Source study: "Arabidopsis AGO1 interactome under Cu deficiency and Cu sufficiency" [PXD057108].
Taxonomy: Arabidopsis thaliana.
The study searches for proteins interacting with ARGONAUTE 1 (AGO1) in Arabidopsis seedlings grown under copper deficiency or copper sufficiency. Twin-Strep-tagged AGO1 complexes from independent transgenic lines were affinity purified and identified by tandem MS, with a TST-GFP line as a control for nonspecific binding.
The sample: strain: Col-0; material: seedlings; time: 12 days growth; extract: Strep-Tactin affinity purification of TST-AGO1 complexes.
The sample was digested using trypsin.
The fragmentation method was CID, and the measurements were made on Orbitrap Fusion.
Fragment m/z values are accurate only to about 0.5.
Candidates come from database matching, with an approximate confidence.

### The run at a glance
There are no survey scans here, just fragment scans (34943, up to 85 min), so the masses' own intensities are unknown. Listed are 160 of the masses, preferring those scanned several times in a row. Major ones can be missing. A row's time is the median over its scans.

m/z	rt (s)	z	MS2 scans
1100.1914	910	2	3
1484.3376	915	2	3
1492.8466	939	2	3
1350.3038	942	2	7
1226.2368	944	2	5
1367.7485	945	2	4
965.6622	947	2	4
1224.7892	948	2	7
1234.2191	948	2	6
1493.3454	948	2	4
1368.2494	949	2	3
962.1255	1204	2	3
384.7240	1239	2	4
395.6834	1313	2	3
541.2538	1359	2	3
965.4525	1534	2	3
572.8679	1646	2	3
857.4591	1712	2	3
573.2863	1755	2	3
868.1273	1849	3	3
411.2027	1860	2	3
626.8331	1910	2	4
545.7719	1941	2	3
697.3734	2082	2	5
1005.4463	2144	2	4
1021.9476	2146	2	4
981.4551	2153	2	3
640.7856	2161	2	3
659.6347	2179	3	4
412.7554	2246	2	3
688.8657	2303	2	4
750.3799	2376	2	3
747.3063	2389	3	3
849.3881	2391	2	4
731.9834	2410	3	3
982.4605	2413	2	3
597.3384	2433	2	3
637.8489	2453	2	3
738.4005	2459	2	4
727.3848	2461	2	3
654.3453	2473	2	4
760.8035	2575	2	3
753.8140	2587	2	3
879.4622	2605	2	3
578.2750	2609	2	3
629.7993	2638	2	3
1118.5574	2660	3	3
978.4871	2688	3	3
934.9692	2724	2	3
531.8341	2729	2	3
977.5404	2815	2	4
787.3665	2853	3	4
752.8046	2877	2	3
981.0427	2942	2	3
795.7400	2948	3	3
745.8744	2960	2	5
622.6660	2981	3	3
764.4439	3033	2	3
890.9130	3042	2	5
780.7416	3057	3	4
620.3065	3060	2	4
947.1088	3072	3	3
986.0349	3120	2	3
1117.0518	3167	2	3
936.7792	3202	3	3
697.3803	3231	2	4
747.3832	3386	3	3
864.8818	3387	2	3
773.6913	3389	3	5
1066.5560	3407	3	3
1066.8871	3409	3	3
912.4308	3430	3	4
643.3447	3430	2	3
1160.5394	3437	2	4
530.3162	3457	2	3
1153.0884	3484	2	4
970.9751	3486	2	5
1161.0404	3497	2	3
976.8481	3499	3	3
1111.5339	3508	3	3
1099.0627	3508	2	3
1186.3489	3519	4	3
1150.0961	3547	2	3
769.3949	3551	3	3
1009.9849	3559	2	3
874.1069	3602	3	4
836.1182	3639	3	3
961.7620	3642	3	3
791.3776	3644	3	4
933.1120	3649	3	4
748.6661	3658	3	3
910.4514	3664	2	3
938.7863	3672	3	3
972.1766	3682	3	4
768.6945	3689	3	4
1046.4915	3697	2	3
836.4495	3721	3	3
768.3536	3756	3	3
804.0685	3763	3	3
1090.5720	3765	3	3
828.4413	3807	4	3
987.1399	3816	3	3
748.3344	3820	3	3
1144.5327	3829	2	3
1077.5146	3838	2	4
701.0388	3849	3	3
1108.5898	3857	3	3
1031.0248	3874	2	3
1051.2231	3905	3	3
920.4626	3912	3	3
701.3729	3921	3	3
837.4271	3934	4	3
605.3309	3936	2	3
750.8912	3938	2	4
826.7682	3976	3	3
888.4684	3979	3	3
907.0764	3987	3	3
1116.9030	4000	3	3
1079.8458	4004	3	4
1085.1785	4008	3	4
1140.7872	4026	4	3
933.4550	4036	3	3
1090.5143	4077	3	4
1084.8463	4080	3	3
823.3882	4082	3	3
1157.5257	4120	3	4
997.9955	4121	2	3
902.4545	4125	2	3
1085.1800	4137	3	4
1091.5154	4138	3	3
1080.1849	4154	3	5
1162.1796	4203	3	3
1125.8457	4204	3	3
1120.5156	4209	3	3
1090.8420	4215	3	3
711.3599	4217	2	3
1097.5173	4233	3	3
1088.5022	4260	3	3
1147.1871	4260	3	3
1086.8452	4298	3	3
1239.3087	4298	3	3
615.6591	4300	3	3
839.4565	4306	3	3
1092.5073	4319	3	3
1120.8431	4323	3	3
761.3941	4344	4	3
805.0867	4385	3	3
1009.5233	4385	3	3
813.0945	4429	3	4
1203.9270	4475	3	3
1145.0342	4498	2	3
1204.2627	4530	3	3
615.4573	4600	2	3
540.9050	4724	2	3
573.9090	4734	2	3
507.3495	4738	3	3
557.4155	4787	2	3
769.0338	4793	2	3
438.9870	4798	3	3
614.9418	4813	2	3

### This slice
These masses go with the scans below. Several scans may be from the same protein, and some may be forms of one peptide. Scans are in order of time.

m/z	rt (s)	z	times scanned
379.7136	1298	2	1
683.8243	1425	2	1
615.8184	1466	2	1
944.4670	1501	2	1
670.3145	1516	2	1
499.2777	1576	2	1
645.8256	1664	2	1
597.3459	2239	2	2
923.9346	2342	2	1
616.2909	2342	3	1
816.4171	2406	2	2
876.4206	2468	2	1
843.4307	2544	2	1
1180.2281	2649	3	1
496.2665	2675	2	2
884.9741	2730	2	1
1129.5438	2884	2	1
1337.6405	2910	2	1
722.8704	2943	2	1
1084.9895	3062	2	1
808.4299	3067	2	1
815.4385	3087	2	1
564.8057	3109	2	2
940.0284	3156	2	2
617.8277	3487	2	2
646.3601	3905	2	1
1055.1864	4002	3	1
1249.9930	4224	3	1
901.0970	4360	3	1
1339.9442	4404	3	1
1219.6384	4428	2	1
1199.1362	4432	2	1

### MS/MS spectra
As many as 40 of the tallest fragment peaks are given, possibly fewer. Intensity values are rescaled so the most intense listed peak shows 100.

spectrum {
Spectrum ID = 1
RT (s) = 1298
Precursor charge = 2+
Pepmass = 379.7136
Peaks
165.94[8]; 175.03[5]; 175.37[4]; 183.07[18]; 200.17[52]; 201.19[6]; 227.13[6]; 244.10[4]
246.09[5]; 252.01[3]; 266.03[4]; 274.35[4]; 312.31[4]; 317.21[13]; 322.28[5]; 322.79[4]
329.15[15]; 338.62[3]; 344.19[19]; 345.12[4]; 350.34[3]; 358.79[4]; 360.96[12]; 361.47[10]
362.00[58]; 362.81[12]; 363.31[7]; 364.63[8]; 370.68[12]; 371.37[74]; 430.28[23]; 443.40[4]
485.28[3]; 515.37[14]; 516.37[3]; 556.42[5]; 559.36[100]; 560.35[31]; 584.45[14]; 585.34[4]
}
Rank 1: AQEIAAR
P(correct): 0.99
Protein: K Homology domain-containing protein (C24_LOCUS8841, A0A5S9X187)
What each peak is:
y(1): 175.03
b(2)-NH3: 183.07
b(2): 200.17
y(2): 246.09
y(3): 317.21
b(3): 329.15
y(6)++: 344.19
precursor-H2O++: 370.68
y(4): 430.28
a(5): 485.28
y(5): 559.36
y(5) M+1: 560.35
b(6): 584.45
b(6) M+1: 585.34

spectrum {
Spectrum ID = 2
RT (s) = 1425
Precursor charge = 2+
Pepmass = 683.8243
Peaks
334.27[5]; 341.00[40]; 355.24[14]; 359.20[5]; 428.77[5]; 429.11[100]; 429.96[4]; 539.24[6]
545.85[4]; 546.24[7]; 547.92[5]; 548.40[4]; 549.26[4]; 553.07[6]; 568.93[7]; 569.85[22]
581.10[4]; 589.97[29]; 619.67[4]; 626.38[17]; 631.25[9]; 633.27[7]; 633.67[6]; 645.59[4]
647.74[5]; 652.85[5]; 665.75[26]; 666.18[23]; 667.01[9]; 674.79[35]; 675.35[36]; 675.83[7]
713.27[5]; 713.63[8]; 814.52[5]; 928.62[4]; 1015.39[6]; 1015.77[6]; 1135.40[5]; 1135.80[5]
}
Rank 1: TSYSNTSSGHIGR
P(correct): 0.99
Protein: Protein MEI2-like 1 (ML1, Q8W4I9)
What each peak is:
b(3)-H2O: 334.27
y(5): 539.24
y(11)++: 589.97
y(6): 626.38
precursor-H2O++: 674.79
y(7): 713.63
y(8): 814.52
y(9): 928.62
b(11): 1135.40

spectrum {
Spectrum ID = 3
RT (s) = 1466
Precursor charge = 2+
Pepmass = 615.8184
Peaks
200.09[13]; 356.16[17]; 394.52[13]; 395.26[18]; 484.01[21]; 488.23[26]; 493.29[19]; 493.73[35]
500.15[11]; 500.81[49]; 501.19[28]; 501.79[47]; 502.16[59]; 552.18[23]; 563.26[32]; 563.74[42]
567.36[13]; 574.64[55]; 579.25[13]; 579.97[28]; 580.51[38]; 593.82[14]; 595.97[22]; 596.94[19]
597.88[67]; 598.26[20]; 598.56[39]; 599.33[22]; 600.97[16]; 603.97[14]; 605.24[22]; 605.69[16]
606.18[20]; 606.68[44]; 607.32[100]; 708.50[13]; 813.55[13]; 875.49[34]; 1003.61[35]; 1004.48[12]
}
Rank 1: NIQSHQQFTK
P(correct): 0.99
Protein: Protein TIME FOR COFFEE (TIC, Q94KE2)
What each peak is:
a(2): 200.09
b(3): 356.16
y(3): 395.26
y(8)++: 502.16
b(5): 580.51
precursor-H2O++: 606.68
b(6): 708.50
y(7): 875.49
y(8): 1003.61
y(8) M+1: 1004.48

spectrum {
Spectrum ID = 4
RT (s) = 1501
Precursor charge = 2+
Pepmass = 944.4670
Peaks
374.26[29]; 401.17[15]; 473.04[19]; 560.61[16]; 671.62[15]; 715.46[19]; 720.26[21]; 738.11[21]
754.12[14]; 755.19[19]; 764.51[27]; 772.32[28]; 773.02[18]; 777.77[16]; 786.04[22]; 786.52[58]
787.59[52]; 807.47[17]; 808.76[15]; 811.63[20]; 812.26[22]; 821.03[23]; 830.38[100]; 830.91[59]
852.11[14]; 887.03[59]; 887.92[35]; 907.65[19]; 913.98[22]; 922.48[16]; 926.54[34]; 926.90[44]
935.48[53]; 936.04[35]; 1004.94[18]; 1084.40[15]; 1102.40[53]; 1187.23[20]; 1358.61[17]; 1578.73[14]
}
Rank 1: SGSIGGAATANNTPEEQRK
P(correct): 0.90
Protein: Protein TIME FOR COFFEE (TIC, Q94KE2)
What each peak is:
y(13)++: 715.46
b(10)-H2O: 755.19
y(15)++: 772.32
b(10): 773.02
y(6): 786.52
y(7) or b(11): 887.03
precursor-H2O++: 935.48
b(13)-H2O: 1084.40
b(13): 1102.40
y(12): 1358.61

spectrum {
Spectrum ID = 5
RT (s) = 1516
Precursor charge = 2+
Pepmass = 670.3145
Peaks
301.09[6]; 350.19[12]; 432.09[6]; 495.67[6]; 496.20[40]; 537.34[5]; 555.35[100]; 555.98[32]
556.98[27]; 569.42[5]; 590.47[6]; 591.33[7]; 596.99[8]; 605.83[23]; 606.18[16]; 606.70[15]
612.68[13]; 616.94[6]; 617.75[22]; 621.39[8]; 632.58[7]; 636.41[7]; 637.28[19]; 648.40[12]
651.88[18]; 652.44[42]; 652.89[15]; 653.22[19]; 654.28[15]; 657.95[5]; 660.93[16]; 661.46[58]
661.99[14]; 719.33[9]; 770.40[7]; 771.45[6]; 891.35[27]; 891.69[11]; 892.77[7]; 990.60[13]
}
Rank 1: DAYVGDEAQ[Deamidated]SKR
P(correct): 0.55
Alternatives: something unlisted 0.45
Protein: Actin-7 (ACT7, P53492) (or a close relative), if the peptide is right
What each peak is:
b(3): 350.19
y(9)++: 496.20
y(5): 590.47
b(6): 621.39
precursor-H2O++: 661.46
y(6): 719.33
y(8): 891.35
y(9): 990.60

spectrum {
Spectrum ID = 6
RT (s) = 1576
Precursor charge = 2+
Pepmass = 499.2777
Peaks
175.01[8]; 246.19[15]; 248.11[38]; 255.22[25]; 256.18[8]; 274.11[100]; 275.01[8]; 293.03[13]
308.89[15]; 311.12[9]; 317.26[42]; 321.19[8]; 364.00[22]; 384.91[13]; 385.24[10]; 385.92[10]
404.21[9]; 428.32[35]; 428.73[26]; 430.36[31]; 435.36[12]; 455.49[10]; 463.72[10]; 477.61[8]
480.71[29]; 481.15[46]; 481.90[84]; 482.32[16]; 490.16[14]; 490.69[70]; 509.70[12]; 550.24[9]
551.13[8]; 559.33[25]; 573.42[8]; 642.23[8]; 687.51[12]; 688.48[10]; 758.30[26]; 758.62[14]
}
Relative to scan 1, the neutral mass is about 239.13 Da heavier. Shared peaks include scan 1's y(2), y(3), y(4) and y(5).
Rank 1: [Gln->pyro-Glu]-QKAQEIAAR
P(correct): 0.99
Protein: K Homology domain-containing protein (C24_LOCUS8841, A0A5S9X187)
What each peak is:
y(2): 246.19
b(3): 311.12
y(3): 317.26
y(4): 430.36
precursor-H2O++: 490.69
b(5)-H2O: 550.24
y(5): 559.33
y(6): 687.51
y(7): 758.62

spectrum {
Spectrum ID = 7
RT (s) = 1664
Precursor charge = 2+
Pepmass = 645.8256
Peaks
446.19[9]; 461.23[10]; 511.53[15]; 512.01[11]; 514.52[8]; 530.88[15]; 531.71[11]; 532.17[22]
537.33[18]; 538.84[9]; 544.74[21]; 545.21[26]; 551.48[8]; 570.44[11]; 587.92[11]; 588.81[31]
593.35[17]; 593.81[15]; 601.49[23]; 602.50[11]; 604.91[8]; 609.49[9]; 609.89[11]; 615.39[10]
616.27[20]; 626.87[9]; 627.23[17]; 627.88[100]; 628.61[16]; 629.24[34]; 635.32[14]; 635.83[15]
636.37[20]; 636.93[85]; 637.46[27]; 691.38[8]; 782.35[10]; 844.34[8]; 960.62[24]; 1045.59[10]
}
Rank 1: AMKDEDGVAGAVK
P(correct): 0.99
Protein: Sterol 3-beta-glucosyltransferase UGT80A2 (UGT80A2, Q9M8Z7)
What each peak is:
b(4): 446.19
y(7): 601.49
y(7) M+1: 602.50
precursor-H2O++: 636.93
y(10): 960.62
b(11): 1045.59

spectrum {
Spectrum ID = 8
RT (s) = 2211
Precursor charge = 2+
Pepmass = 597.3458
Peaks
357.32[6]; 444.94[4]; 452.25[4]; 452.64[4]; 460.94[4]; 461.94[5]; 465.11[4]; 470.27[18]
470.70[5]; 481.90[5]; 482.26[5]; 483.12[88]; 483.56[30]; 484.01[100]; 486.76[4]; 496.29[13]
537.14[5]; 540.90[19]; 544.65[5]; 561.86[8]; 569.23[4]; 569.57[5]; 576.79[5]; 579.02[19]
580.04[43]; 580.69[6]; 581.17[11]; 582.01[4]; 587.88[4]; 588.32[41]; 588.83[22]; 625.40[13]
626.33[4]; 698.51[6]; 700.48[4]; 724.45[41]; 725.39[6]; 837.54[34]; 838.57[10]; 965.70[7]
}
Rank 1: IDKLVEYSVK
P(correct): 0.99
Protein: SUPPRESSOR-OF-WHITE-APRICOT/SURP RNA-binding domain containing protein 1 (SWAP1, O49570)
What each peak is:
b(3): 357.32
b(4): 470.27
y(8)++: 483.12
y(4): 496.29
y(9)++: 540.90
b(5): 569.57
precursor-H2O++: 588.32
y(5): 625.40
y(5) M+1: 626.33
b(6): 698.51
y(6): 724.45
y(6) M+1: 725.39
y(7): 837.54
y(7) M+1: 838.57
y(8): 965.70

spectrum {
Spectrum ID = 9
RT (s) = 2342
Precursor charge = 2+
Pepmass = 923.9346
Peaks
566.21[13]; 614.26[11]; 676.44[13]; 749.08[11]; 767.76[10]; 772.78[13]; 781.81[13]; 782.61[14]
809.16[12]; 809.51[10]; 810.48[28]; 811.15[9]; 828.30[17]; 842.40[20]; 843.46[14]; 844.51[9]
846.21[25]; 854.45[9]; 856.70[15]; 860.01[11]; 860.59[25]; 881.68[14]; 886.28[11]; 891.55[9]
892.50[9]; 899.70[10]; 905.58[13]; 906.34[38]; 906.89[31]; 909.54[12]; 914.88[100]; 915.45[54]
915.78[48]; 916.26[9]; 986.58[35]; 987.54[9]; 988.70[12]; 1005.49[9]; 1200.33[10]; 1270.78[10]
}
Rank 1: GVEGFSGGGIGSPMHQSSR
P(correct): 0.90
Protein: Protein MEI2-like 1 (ML1, Q8W4I9)
What each peak is:
y(5): 614.26
y(7): 842.40
precursor-H2O++: 914.88
y(9): 986.58
b(12): 1005.49
y(13): 1270.78

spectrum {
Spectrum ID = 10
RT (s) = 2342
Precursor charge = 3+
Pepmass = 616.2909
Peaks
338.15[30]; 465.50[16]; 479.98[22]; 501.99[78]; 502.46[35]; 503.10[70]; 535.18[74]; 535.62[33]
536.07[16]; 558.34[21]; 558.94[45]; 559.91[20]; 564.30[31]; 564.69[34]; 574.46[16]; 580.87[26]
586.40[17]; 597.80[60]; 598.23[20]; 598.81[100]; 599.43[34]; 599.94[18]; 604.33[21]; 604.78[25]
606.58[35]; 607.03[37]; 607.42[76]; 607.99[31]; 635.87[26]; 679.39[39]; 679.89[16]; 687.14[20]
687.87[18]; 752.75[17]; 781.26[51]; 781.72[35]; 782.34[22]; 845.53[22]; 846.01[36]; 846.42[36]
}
Rank 1: GVEGFSGGGIGSPMHQSSR
P(correct): 0.90
Protein: Protein MEI2-like 1 (ML1, Q8W4I9)
What each peak is:
y(8)++: 465.50
y(15)+++: 502.46
y(12)++: 607.42
y(13)++: 635.87
y(14)++: 679.39
y(15)++: 752.75
y(16)++: 781.26
y(17)++: 846.01

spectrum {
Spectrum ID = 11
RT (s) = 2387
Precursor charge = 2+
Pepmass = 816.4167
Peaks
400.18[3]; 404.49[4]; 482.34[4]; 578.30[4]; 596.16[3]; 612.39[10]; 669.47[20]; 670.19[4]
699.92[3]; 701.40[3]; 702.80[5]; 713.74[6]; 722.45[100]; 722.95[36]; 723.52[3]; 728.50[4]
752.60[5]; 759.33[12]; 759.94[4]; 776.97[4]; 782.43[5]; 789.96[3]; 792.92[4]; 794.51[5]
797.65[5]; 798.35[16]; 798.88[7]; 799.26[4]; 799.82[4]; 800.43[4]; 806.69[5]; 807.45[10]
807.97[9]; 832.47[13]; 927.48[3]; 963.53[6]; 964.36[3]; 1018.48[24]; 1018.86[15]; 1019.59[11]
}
Rank 1: STPQSIWYGPDRPK
P(correct): 0.90
Protein: Chlorophyll a-b binding protein 2.4, chloroplastic (LHCB2.4, Q9XF87) (or a close relative)
What each peak is:
y(3): 400.18
y(5): 612.39
y(6): 669.47
y(12)++: 722.45
b(7)-H2O: 782.43
b(7): 800.43
precursor-H2O++: 807.45
y(7): 832.47
b(8): 963.53
b(8) M+1: 964.36
y(8): 1018.48

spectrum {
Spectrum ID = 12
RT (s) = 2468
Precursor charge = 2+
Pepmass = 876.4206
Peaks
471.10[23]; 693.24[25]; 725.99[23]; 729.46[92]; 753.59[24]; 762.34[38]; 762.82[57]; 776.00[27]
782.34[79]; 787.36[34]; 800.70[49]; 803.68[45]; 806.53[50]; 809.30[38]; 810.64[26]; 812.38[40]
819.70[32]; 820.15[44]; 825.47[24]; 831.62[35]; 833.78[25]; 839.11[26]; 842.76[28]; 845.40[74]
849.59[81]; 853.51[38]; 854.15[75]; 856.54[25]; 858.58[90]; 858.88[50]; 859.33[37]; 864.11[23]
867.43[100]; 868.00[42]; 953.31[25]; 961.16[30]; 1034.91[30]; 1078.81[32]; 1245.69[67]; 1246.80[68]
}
Rank 1: TSC[Propionamide]GSPNYAAPEVISGK
P(correct): 0.40
Alternatives: something unlisted 0.60
Protein: SNF1-related protein kinase catalytic subunit alpha KIN10 (KIN10, Q38997) (or a close relative), if the peptide is right
What each peak is:
y(7): 729.46
y(15)++: 782.34
y(8): 800.70
precursor-H2O++: 867.43
y(12): 1245.69

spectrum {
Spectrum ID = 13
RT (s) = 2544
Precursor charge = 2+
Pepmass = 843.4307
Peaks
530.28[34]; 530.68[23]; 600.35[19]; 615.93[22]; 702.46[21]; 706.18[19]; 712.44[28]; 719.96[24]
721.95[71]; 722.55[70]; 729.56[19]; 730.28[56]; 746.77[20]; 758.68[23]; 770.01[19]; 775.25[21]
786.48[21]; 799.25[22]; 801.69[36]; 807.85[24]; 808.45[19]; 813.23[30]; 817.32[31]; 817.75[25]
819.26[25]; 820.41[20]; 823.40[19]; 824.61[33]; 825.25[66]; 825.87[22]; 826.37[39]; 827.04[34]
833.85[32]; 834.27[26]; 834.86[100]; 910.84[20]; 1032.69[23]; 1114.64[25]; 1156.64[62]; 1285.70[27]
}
Rank 1: NEGRDLAVEGN[Deamidated]EIIR
P(correct): 0.60
Alternatives: something unlisted 0.40
Protein: Ribulose bisphosphate carboxylase large chain (rbcL, O03042), if the peptide is right
What each peak is:
y(4): 530.28
y(6): 702.46
y(13)++: 721.95
y(14)++: 786.48
precursor-H2O++: 834.86
y(10): 1114.64
b(11): 1156.64
b(12): 1285.70

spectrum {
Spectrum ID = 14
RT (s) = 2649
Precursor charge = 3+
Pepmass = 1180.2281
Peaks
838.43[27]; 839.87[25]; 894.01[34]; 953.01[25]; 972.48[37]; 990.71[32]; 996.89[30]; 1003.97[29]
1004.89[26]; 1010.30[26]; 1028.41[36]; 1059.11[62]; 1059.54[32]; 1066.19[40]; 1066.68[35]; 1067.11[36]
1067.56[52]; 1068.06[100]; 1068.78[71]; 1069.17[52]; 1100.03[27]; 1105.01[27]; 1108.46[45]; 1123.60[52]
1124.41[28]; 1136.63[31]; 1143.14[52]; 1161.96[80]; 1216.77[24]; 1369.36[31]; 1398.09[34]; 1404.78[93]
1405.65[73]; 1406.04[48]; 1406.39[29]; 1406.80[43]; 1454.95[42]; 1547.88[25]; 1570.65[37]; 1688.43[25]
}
Rank 1: unknown

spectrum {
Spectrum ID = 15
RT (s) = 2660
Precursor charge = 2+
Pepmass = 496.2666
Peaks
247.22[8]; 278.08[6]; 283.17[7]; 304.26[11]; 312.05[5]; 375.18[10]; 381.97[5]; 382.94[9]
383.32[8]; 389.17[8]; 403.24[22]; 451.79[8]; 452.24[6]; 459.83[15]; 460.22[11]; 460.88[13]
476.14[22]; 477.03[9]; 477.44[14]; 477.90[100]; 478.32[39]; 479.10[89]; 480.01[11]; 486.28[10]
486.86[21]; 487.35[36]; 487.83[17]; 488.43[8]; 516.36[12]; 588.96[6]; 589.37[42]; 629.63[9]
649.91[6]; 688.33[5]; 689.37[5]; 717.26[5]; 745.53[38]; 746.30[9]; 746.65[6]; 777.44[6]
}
Rank 1: VFGVIGDER
P(correct): 0.99
Protein: Probable calcium-binding protein CML35 (CML35, P30188)
What each peak is:
b(2): 247.22
y(2) or b(3): 304.26
b(4): 403.24
y(4): 476.14
y(4) M+1: 477.03
precursor-H2O++: 487.35
b(5): 516.36
y(5): 589.37
y(7): 745.53

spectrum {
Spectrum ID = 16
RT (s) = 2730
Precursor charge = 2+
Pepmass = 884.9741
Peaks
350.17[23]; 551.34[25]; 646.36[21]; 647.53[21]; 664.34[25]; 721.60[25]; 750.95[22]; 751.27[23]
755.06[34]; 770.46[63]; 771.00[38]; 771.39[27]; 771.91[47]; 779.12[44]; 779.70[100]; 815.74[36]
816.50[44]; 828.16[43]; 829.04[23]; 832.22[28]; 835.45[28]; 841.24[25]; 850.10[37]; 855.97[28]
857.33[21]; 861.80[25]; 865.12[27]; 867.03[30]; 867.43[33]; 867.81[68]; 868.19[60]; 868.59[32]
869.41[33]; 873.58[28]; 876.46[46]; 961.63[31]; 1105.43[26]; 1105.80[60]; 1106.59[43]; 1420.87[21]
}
Rank 1: VIHNSIGSPVNSFIER
P(correct): 0.90
Protein: Protein MEI2-like 1 (ML1, Q8W4I9)
What each peak is:
b(3): 350.17
b(5): 551.34
b(6)-H2O: 646.36
b(6)-NH3: 647.53
b(6): 664.34
b(7): 721.60
y(14)++: 779.12
y(15)++: 835.45
y(8): 961.63
y(10): 1105.80

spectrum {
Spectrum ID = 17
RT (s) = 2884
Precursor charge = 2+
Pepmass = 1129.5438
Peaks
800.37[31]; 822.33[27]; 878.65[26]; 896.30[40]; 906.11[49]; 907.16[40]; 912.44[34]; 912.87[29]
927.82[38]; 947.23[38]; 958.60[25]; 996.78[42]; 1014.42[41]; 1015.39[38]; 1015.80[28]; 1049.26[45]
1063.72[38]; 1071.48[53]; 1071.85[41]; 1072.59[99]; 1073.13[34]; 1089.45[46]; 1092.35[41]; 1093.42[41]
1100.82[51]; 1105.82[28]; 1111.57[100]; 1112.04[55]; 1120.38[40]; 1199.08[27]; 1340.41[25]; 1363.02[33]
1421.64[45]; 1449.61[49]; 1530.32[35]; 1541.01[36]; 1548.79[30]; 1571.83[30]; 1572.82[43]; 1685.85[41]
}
Rank 1: not identified

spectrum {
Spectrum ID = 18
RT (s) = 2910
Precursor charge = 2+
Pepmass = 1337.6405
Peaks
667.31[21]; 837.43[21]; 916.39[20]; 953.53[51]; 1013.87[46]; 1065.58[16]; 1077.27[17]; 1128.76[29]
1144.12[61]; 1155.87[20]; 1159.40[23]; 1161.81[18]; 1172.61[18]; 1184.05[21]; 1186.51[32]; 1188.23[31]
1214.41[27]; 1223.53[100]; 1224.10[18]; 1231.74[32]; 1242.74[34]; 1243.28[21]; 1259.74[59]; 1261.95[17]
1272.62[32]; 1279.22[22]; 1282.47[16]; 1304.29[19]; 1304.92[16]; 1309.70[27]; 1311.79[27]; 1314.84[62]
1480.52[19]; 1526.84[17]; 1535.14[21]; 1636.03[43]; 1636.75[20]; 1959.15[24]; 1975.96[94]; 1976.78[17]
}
Rank 1: LGLGATADPNEPTQYDDVYTSYRK
P(correct): 0.60
Alternatives: something unlisted 0.40
Protein: SUPPRESSOR-OF-WHITE-APRICOT/SURP RNA-binding domain containing protein 1 (SWAP1, O49570), if the peptide is right
What each peak is:
y(7): 916.39
y(10): 1309.70
y(13): 1636.03
y(16): 1975.96
y(16) M+1: 1976.78

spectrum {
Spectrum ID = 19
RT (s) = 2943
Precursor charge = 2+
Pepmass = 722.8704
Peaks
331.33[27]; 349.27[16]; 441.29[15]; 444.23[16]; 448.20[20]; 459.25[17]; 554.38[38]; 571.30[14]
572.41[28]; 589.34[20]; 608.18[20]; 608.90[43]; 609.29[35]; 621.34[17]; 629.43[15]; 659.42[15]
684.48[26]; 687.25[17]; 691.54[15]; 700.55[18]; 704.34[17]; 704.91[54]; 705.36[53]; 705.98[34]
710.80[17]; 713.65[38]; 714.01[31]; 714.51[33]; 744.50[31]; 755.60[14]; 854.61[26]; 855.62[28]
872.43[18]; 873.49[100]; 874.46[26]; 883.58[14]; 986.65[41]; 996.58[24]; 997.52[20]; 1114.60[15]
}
Rank 1: ESELIQ[Deamidated]DNALGVR
P(correct): 0.98
Protein: Isopentenyl-diphosphate Delta-isomerase II, chloroplastic (IPP2, Q42553)
What each peak is:
y(3): 331.33
b(4)-H2O: 441.29
b(4): 459.25
b(5)-H2O: 554.38
b(5): 572.41
y(6): 629.43
b(6)-NH3: 684.48
precursor-H2O++: 713.65
y(7): 744.50
y(8): 873.49
y(8) M+1: 874.46
y(9): 986.65
b(10): 1114.60

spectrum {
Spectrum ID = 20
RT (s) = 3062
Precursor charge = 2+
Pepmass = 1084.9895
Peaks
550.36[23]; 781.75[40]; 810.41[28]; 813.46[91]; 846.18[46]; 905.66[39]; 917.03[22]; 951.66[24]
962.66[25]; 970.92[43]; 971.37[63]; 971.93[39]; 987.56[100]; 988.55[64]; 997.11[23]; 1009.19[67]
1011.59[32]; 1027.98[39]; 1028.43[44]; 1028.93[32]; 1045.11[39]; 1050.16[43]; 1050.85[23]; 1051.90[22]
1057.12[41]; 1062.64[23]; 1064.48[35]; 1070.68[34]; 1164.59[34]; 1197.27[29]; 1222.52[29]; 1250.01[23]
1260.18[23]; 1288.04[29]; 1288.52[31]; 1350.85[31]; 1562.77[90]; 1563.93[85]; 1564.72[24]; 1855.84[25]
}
Rank 1: SFDEQPETYVC[Carbamidomethyl]PQC[Carbamidomethyl]IAPK
P(correct): 0.60
Alternatives: something unlisted 0.40
Protein: a variant or close relative of Rubredoxin family protein (AN1_LOCUS22495, A0A5S9Y595), if the peptide is right
What each peak is:
y(13)++: 781.75
y(7): 813.46
y(14)++: 846.18
y(13): 1562.77
y(13) M+1: 1563.93

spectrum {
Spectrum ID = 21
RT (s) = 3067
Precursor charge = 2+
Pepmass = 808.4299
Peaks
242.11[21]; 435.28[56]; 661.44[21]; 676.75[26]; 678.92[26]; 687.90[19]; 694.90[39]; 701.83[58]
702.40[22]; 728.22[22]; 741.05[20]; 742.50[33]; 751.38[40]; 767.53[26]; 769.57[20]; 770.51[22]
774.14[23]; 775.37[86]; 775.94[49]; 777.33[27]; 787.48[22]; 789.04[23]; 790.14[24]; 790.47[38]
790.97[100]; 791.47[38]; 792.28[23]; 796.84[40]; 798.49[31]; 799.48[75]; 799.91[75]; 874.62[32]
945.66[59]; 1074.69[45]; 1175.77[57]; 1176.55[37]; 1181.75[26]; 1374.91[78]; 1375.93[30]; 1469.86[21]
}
Rank 1: LQAQTEAVNLLC[Carbamidomethyl]GAK
P(correct): 0.99
Protein: 26S proteasome non-ATPase regulatory subunit 4 homolog (RPN10, P55034)
What each peak is:
b(2): 242.11
y(4): 435.28
y(6): 661.44
y(13)-H2O++: 678.92
y(13)++: 687.90
b(7): 742.50
y(7): 775.37
precursor-H2O++: 799.48
y(8): 874.62
y(9): 945.66
y(10): 1074.69
y(11): 1175.77
b(11): 1181.75
y(13): 1374.91
y(13) M+1: 1375.93
b(14): 1469.86

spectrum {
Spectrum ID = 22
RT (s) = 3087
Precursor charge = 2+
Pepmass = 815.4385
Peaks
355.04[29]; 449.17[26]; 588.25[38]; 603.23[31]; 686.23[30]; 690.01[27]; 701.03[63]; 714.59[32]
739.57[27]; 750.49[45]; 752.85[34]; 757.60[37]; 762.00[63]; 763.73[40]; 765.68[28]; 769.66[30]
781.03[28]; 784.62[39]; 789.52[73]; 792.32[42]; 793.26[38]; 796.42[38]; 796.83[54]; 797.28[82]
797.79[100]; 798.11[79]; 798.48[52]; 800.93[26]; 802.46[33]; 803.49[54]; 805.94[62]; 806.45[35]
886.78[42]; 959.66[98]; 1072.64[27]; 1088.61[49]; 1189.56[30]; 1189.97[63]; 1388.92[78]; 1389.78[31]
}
Rank 1: LQAQTEAVNLLC[Propionamide]GAK
P(correct): 0.35
Alternatives: something unlisted 0.65
Protein: 26S proteasome non-ATPase regulatory subunit 4 homolog (RPN10, P55034), if the peptide is right
What each peak is:
y(4): 449.17
y(7): 789.52
precursor-H2O++: 806.45
y(9): 959.66
y(10): 1088.61
y(11): 1189.97
y(13): 1388.92
y(13) M+1: 1389.78

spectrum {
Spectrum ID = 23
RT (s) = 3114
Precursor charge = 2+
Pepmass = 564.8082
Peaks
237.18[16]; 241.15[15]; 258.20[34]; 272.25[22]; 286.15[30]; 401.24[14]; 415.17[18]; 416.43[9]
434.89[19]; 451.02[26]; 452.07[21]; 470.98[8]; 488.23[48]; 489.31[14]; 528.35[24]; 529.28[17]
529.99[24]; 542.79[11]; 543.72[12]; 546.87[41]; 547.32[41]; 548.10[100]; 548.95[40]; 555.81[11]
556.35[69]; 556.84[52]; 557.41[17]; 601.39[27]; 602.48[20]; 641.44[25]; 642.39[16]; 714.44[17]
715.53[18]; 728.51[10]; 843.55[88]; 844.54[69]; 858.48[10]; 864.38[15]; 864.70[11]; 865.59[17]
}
Rank 1: WVEILSEPR
P(correct): 0.99
Protein: Catalase-3 (CAT3, Q42547)
What each peak is:
a(2): 258.20
y(2): 272.25
b(2): 286.15
y(3): 401.24
b(3): 415.17
y(4): 488.23
y(4) M+1: 489.31
b(4): 528.35
precursor-H2O++: 555.81
y(5): 601.39
b(5): 641.44
y(6): 714.44
b(6): 728.51
y(7): 843.55

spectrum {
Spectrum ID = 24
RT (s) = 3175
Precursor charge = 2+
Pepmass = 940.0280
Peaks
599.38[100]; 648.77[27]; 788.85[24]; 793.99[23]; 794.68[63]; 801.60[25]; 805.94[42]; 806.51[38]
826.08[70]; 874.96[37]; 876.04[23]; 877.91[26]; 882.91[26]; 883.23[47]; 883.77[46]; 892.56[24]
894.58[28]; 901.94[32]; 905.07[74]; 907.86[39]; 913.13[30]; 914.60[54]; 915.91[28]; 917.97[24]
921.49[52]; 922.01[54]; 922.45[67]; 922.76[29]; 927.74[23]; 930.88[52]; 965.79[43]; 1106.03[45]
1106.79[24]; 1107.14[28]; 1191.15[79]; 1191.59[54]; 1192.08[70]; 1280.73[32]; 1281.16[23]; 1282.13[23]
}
Rank 1: IQVIPLHLPPGDPTPER
P(correct): 0.90
Protein: K Homology domain-containing protein (C24_LOCUS8841, A0A5S9X187)
What each peak is:
y(5): 599.38
b(7): 801.60
y(16)++: 883.77
b(8): 914.60
precursor-H2O++: 930.88
y(9): 965.79
b(12): 1280.73

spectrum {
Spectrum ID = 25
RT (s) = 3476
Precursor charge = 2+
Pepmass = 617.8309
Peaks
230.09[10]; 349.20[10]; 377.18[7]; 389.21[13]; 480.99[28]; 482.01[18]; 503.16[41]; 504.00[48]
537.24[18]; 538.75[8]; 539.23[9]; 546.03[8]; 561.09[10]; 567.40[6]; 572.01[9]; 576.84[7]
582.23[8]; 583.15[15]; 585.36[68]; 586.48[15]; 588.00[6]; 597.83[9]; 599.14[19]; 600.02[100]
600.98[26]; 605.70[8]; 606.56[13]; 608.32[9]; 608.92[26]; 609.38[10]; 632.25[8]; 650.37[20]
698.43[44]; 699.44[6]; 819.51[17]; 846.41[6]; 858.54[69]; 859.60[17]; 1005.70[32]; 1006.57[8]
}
Rank 1: TGAFC[Carbamidomethyl]IPVLEK
P(correct): 0.99
Protein: DEAD-box ATP-dependent RNA helicase 12 (RH12, Q9M2E0)
What each peak is:
b(3): 230.09
a(4): 349.20
b(4): 377.18
y(3): 389.21
y(8)++: 503.16
b(5): 537.24
y(9)++: 538.75
y(5): 585.36
y(5) M+1: 586.48
precursor-H2O++: 608.92
b(6)-H2O: 632.25
b(6): 650.37
y(6): 698.43
y(6) M+1: 699.44
b(8): 846.41
y(7): 858.54
y(7) M+1: 859.60
y(8): 1005.70
y(8) M+1: 1006.57

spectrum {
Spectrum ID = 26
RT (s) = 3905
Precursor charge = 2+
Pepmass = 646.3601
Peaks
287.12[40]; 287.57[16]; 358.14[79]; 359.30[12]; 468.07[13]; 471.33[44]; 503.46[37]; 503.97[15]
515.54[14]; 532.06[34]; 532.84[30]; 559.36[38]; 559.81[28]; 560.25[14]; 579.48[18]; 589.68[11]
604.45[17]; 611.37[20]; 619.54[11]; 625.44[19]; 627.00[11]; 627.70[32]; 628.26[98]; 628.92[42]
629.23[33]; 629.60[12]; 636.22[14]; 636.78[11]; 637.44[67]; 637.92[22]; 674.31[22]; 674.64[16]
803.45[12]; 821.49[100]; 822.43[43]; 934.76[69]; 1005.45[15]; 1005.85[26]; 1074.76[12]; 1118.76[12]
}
Rank 1: [Acetyl]-MLAIFDKNVAK
P(correct): 0.99
Protein: Aluminum induced protein with YGL and LRDR motifs (At3g22850, Q9LIL3)
What each peak is:
b(2): 287.12
b(3): 358.14
b(3) M+1: 359.30
y(8)++: 468.07
b(4): 471.33
y(9)++: 503.46
y(5): 559.36
precursor-H2O++: 637.44
y(6): 674.31
y(7)-H2O: 803.45
y(7): 821.49
y(7) M+1: 822.43
y(8): 934.76
y(9): 1005.85
b(9): 1074.76
y(10): 1118.76

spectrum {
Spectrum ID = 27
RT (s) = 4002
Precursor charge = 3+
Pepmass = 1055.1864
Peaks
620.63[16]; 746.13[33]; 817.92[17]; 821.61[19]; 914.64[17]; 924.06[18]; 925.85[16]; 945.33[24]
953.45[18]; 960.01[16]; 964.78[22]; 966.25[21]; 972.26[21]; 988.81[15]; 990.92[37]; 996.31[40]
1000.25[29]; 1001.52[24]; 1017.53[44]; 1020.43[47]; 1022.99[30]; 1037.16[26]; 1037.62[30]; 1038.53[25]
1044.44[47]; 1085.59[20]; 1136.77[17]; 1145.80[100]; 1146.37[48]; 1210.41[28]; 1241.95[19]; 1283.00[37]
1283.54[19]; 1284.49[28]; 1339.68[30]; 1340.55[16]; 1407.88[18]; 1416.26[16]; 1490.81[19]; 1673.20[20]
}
Rank 1: C[Carbamidomethyl]PEVLFQPSLIGMEAPGIHETTYNSIMK as its M+1 isotope
P(correct): 0.50
Alternatives: something unlisted 0.50
Protein: Actin-7 (ACT7, P53492), if the peptide is right
What each peak is:
b(6): 746.13
b(8)-H2O: 953.45
y(18)++: 996.31
y(27)+++: 1001.52
y(23)++: 1283.00
b(11): 1284.49
y(13): 1490.81

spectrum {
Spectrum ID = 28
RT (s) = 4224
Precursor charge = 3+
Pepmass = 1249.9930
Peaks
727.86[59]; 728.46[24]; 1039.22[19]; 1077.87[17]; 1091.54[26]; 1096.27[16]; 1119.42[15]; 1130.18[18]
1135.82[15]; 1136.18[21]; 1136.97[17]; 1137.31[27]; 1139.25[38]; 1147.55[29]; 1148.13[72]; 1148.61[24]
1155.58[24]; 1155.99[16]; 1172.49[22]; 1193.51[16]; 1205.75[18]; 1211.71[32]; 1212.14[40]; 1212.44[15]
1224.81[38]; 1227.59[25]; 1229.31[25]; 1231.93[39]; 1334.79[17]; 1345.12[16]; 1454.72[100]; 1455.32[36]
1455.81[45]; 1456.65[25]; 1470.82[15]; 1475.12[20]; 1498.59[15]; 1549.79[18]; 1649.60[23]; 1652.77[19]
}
Rank 1: KMQIGSGVPYSPLSPLDIPTVIPPSDTPQSEVLER
P(correct): 0.60
Alternatives: something unlisted 0.40
Protein: SUPPRESSOR-OF-WHITE-APRICOT/SURP RNA-binding domain containing protein 1 (SWAP1, O49570), if the peptide is right
What each peak is:
y(13)++: 727.86
b(21)++: 1091.54
b(22)++: 1147.55
y(10)-H2O: 1155.58
b(12)-H2O: 1227.59
y(13): 1454.72
y(14)-H2O: 1549.79

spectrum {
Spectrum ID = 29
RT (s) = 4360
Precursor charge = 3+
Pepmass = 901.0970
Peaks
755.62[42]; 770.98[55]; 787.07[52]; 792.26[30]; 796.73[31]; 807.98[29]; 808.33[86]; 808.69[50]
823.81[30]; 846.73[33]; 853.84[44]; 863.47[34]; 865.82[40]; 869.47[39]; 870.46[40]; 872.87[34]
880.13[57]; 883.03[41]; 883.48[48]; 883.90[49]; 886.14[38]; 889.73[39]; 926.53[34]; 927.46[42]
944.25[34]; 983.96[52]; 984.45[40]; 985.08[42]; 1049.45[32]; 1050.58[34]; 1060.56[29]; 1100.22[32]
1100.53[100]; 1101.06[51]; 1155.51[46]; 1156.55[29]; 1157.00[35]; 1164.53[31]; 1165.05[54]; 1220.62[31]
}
Rank 1: LFIQTMDPADEDKFDFDPLDVTK as its M+1 isotope
P(correct): 0.45
Alternatives: LFIQ[Deamidated]TMDPADEDKFDFDPLDVTK 0.25; something unlisted 0.30
Protein: Catalase-3 (CAT3, Q42547), if the peptide is right
What each peak is, taking the likeliest candidate:
b(15)++: 883.90
y(16)++: 926.53
y(17)++: 983.96
y(9) or y(18)++: 1049.45
y(19)++: 1100.22
y(21)++: 1220.62

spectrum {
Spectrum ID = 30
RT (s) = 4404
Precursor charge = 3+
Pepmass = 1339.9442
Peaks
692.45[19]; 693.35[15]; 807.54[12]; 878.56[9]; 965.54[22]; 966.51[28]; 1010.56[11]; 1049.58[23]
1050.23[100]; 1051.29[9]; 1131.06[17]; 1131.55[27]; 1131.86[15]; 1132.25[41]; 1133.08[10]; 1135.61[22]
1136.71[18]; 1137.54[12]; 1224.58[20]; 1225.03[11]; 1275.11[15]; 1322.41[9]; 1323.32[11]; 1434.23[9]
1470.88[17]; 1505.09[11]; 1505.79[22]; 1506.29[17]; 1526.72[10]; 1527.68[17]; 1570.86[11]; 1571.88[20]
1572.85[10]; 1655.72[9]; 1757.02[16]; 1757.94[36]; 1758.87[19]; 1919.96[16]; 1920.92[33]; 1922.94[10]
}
Rank 1: YLGPFSENTPSYLTGEYPGDYGWDTAGLSADPETFAK as its M+1 isotope
P(correct): 0.40
Alternatives: YLGPFSEN[Deamidated]TPSYLTGEYPGDYGWDTAGLSADPETFAK 0.15; something unlisted 0.45
Protein: Chlorophyll a-b binding protein 2.4, chloroplastic (LHCB2.4, Q9XF87) (or a close relative), if the peptide is right
What each peak is, taking the likeliest candidate:
y(6): 692.45
y(7): 807.54
y(8): 878.56
y(9): 965.54
y(20)++: 1049.58
y(21)++: 1131.06
y(11): 1135.61
y(11) M+1: 1136.71
y(25)-H2O++: 1322.41
y(28)++: 1505.09
b(28)++: 1526.72
b(14): 1570.86
b(16): 1757.02
b(17): 1919.96

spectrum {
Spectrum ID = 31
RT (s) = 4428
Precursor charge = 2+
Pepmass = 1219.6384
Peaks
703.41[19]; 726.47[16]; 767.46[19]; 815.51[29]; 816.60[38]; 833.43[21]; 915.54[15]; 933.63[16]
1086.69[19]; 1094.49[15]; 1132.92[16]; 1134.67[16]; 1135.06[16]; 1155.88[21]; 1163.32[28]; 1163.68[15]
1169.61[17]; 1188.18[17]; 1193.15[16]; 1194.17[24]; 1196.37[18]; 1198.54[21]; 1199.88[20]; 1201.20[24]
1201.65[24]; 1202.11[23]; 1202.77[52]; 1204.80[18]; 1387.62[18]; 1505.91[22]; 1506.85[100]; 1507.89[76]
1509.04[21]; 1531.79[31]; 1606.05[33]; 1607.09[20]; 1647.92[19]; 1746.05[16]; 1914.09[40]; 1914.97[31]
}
Rank 1: unknown

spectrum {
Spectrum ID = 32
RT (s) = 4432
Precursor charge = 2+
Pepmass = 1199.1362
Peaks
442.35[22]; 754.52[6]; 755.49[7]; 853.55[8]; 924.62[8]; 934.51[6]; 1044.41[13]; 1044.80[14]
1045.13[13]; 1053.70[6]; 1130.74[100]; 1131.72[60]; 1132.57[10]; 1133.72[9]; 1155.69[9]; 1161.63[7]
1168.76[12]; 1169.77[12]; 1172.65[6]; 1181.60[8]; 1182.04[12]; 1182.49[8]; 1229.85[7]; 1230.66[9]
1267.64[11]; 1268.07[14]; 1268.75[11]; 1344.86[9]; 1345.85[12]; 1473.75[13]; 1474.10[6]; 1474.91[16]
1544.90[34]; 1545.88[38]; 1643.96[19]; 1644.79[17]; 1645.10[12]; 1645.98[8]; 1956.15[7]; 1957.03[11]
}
Rank 1: LLDELGIVAEDVPVDEFTPLGR
P(correct): 0.90
Protein: Isopentenyl-diphosphate Delta-isomerase II, chloroplastic (IPP2, Q42553)
What each peak is:
y(4): 442.35
b(7): 754.52
b(8): 853.55
b(9): 924.62
y(8): 934.51
b(10): 1053.70
y(10): 1130.74
y(10) M+1: 1131.72
b(11): 1168.76
y(11): 1229.85
b(12): 1267.64
y(12): 1344.86
y(13): 1473.75
y(14): 1544.90
y(14) M+1: 1545.88
y(15): 1643.96
y(15) M+1: 1644.79
b(18): 1956.15

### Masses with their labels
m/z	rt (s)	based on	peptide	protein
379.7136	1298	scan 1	AQEIAAR	K Homology domain-containing protein (A0A5S9X187)
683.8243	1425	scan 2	TSYSNTSSGHIGR	ML1
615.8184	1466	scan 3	NIQSHQQFTK	TIC
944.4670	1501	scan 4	SGSIGGAATANNTPEEQRK	TIC
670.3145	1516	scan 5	DAYVGDEAQ[Deamidated]SKR (uncertain)	ACT7 (or a close relative), if the peptide is right
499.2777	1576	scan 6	[Gln->pyro-Glu]-QKAQEIAAR	K Homology domain-containing protein (A0A5S9X187)
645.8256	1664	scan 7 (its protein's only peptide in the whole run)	AMKDEDGVAGAVK	UGT80A2 (rests on one peptide)
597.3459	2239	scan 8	IDKLVEYSVK	SWAP1
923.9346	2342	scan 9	GVEGFSGGGIGSPMHQSSR	ML1
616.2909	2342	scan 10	GVEGFSGGGIGSPMHQSSR	ML1
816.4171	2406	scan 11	STPQSIWYGPDRPK	LHCB2.4 (or a close relative)
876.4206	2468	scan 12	TSC[Propionamide]GSPNYAAPEVISGK (only a guess)	KIN10 (or a close relative), if the peptide is right
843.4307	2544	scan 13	NEGRDLAVEGN[Deamidated]EIIR (uncertain)	rbcL, if the peptide is right
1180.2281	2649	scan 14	unknown	-
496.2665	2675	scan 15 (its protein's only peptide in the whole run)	VFGVIGDER	CML35 (rests on one peptide)
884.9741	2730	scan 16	VIHNSIGSPVNSFIER	ML1
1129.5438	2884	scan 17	unknown	-
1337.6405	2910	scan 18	LGLGATADPNEPTQYDDVYTSYRK (uncertain)	SWAP1, if the peptide is right
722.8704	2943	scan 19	ESELIQ[Deamidated]DNALGVR	IPP2
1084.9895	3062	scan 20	SFDEQPETYVC[Carbamidomethyl]PQC[Carbamidomethyl]IAPK (uncertain)	a variant or close relative of Rubredoxin family protein (A0A5S9Y595), if the peptide is right
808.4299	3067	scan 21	LQAQTEAVNLLC[Carbamidomethyl]GAK	RPN10
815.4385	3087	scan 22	LQAQTEAVNLLC[Propionamide]GAK (only a guess)	RPN10, if the peptide is right
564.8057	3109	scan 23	WVEILSEPR	CAT3
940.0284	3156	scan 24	IQVIPLHLPPGDPTPER	K Homology domain-containing protein (A0A5S9X187)
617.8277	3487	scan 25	TGAFC[Carbamidomethyl]IPVLEK	RH12
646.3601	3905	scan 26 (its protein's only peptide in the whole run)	[Acetyl]-MLAIFDKNVAK	Aluminum induced protein with YGL and LRDR motifs (Q9LIL3) (rests on one peptide)
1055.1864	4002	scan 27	C[Carbamidomethyl]PEVLFQPSLIGMEAPGIHETTYNSIMK as its M+1 isotope (uncertain)	ACT7, if the peptide is right
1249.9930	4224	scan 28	KMQIGSGVPYSPLSPLDIPTVIPPSDTPQSEVLER (uncertain)	SWAP1, if the peptide is right
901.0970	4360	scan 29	LFIQTMDPADEDKFDFDPLDVTK as its M+1 isotope (only a guess)	CAT3, if the peptide is right
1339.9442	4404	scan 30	YLGPFSENTPSYLTGEYPGDYGWDTAGLSADPETFAK as its M+1 isotope (only a guess)	LHCB2.4 (or a close relative), if the peptide is right
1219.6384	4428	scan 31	unknown	-
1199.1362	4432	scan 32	LLDELGIVAEDVPVDEFTPLGR	IPP2

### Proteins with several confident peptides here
- Scans 1, 6 and 24: 3 peptides of K Homology domain-containing protein (C24_LOCUS8841, A0A5S9X187). These scans cover residues 72-80 and 263-279 of its 637 residues.
- Scans 2, 9, 10 and 16: 3 peptides of Protein MEI2-like 1 (ML1, Q8W4I9). These scans cover residues 396-408, 426-441 and 530-548 of its 915 residues.
- Scans 3 and 4: 2 peptides of Protein TIME FOR COFFEE (TIC, Q94KE2). These scans cover residues 668-677 and 1093-1111 of its 1550 residues.
- Scans 19 and 32: 2 peptides of Isopentenyl-diphosphate Delta-isomerase II, chloroplastic (IPP2, Q42553). These scans cover residues 146-158 and 165-186 of its 284 residues.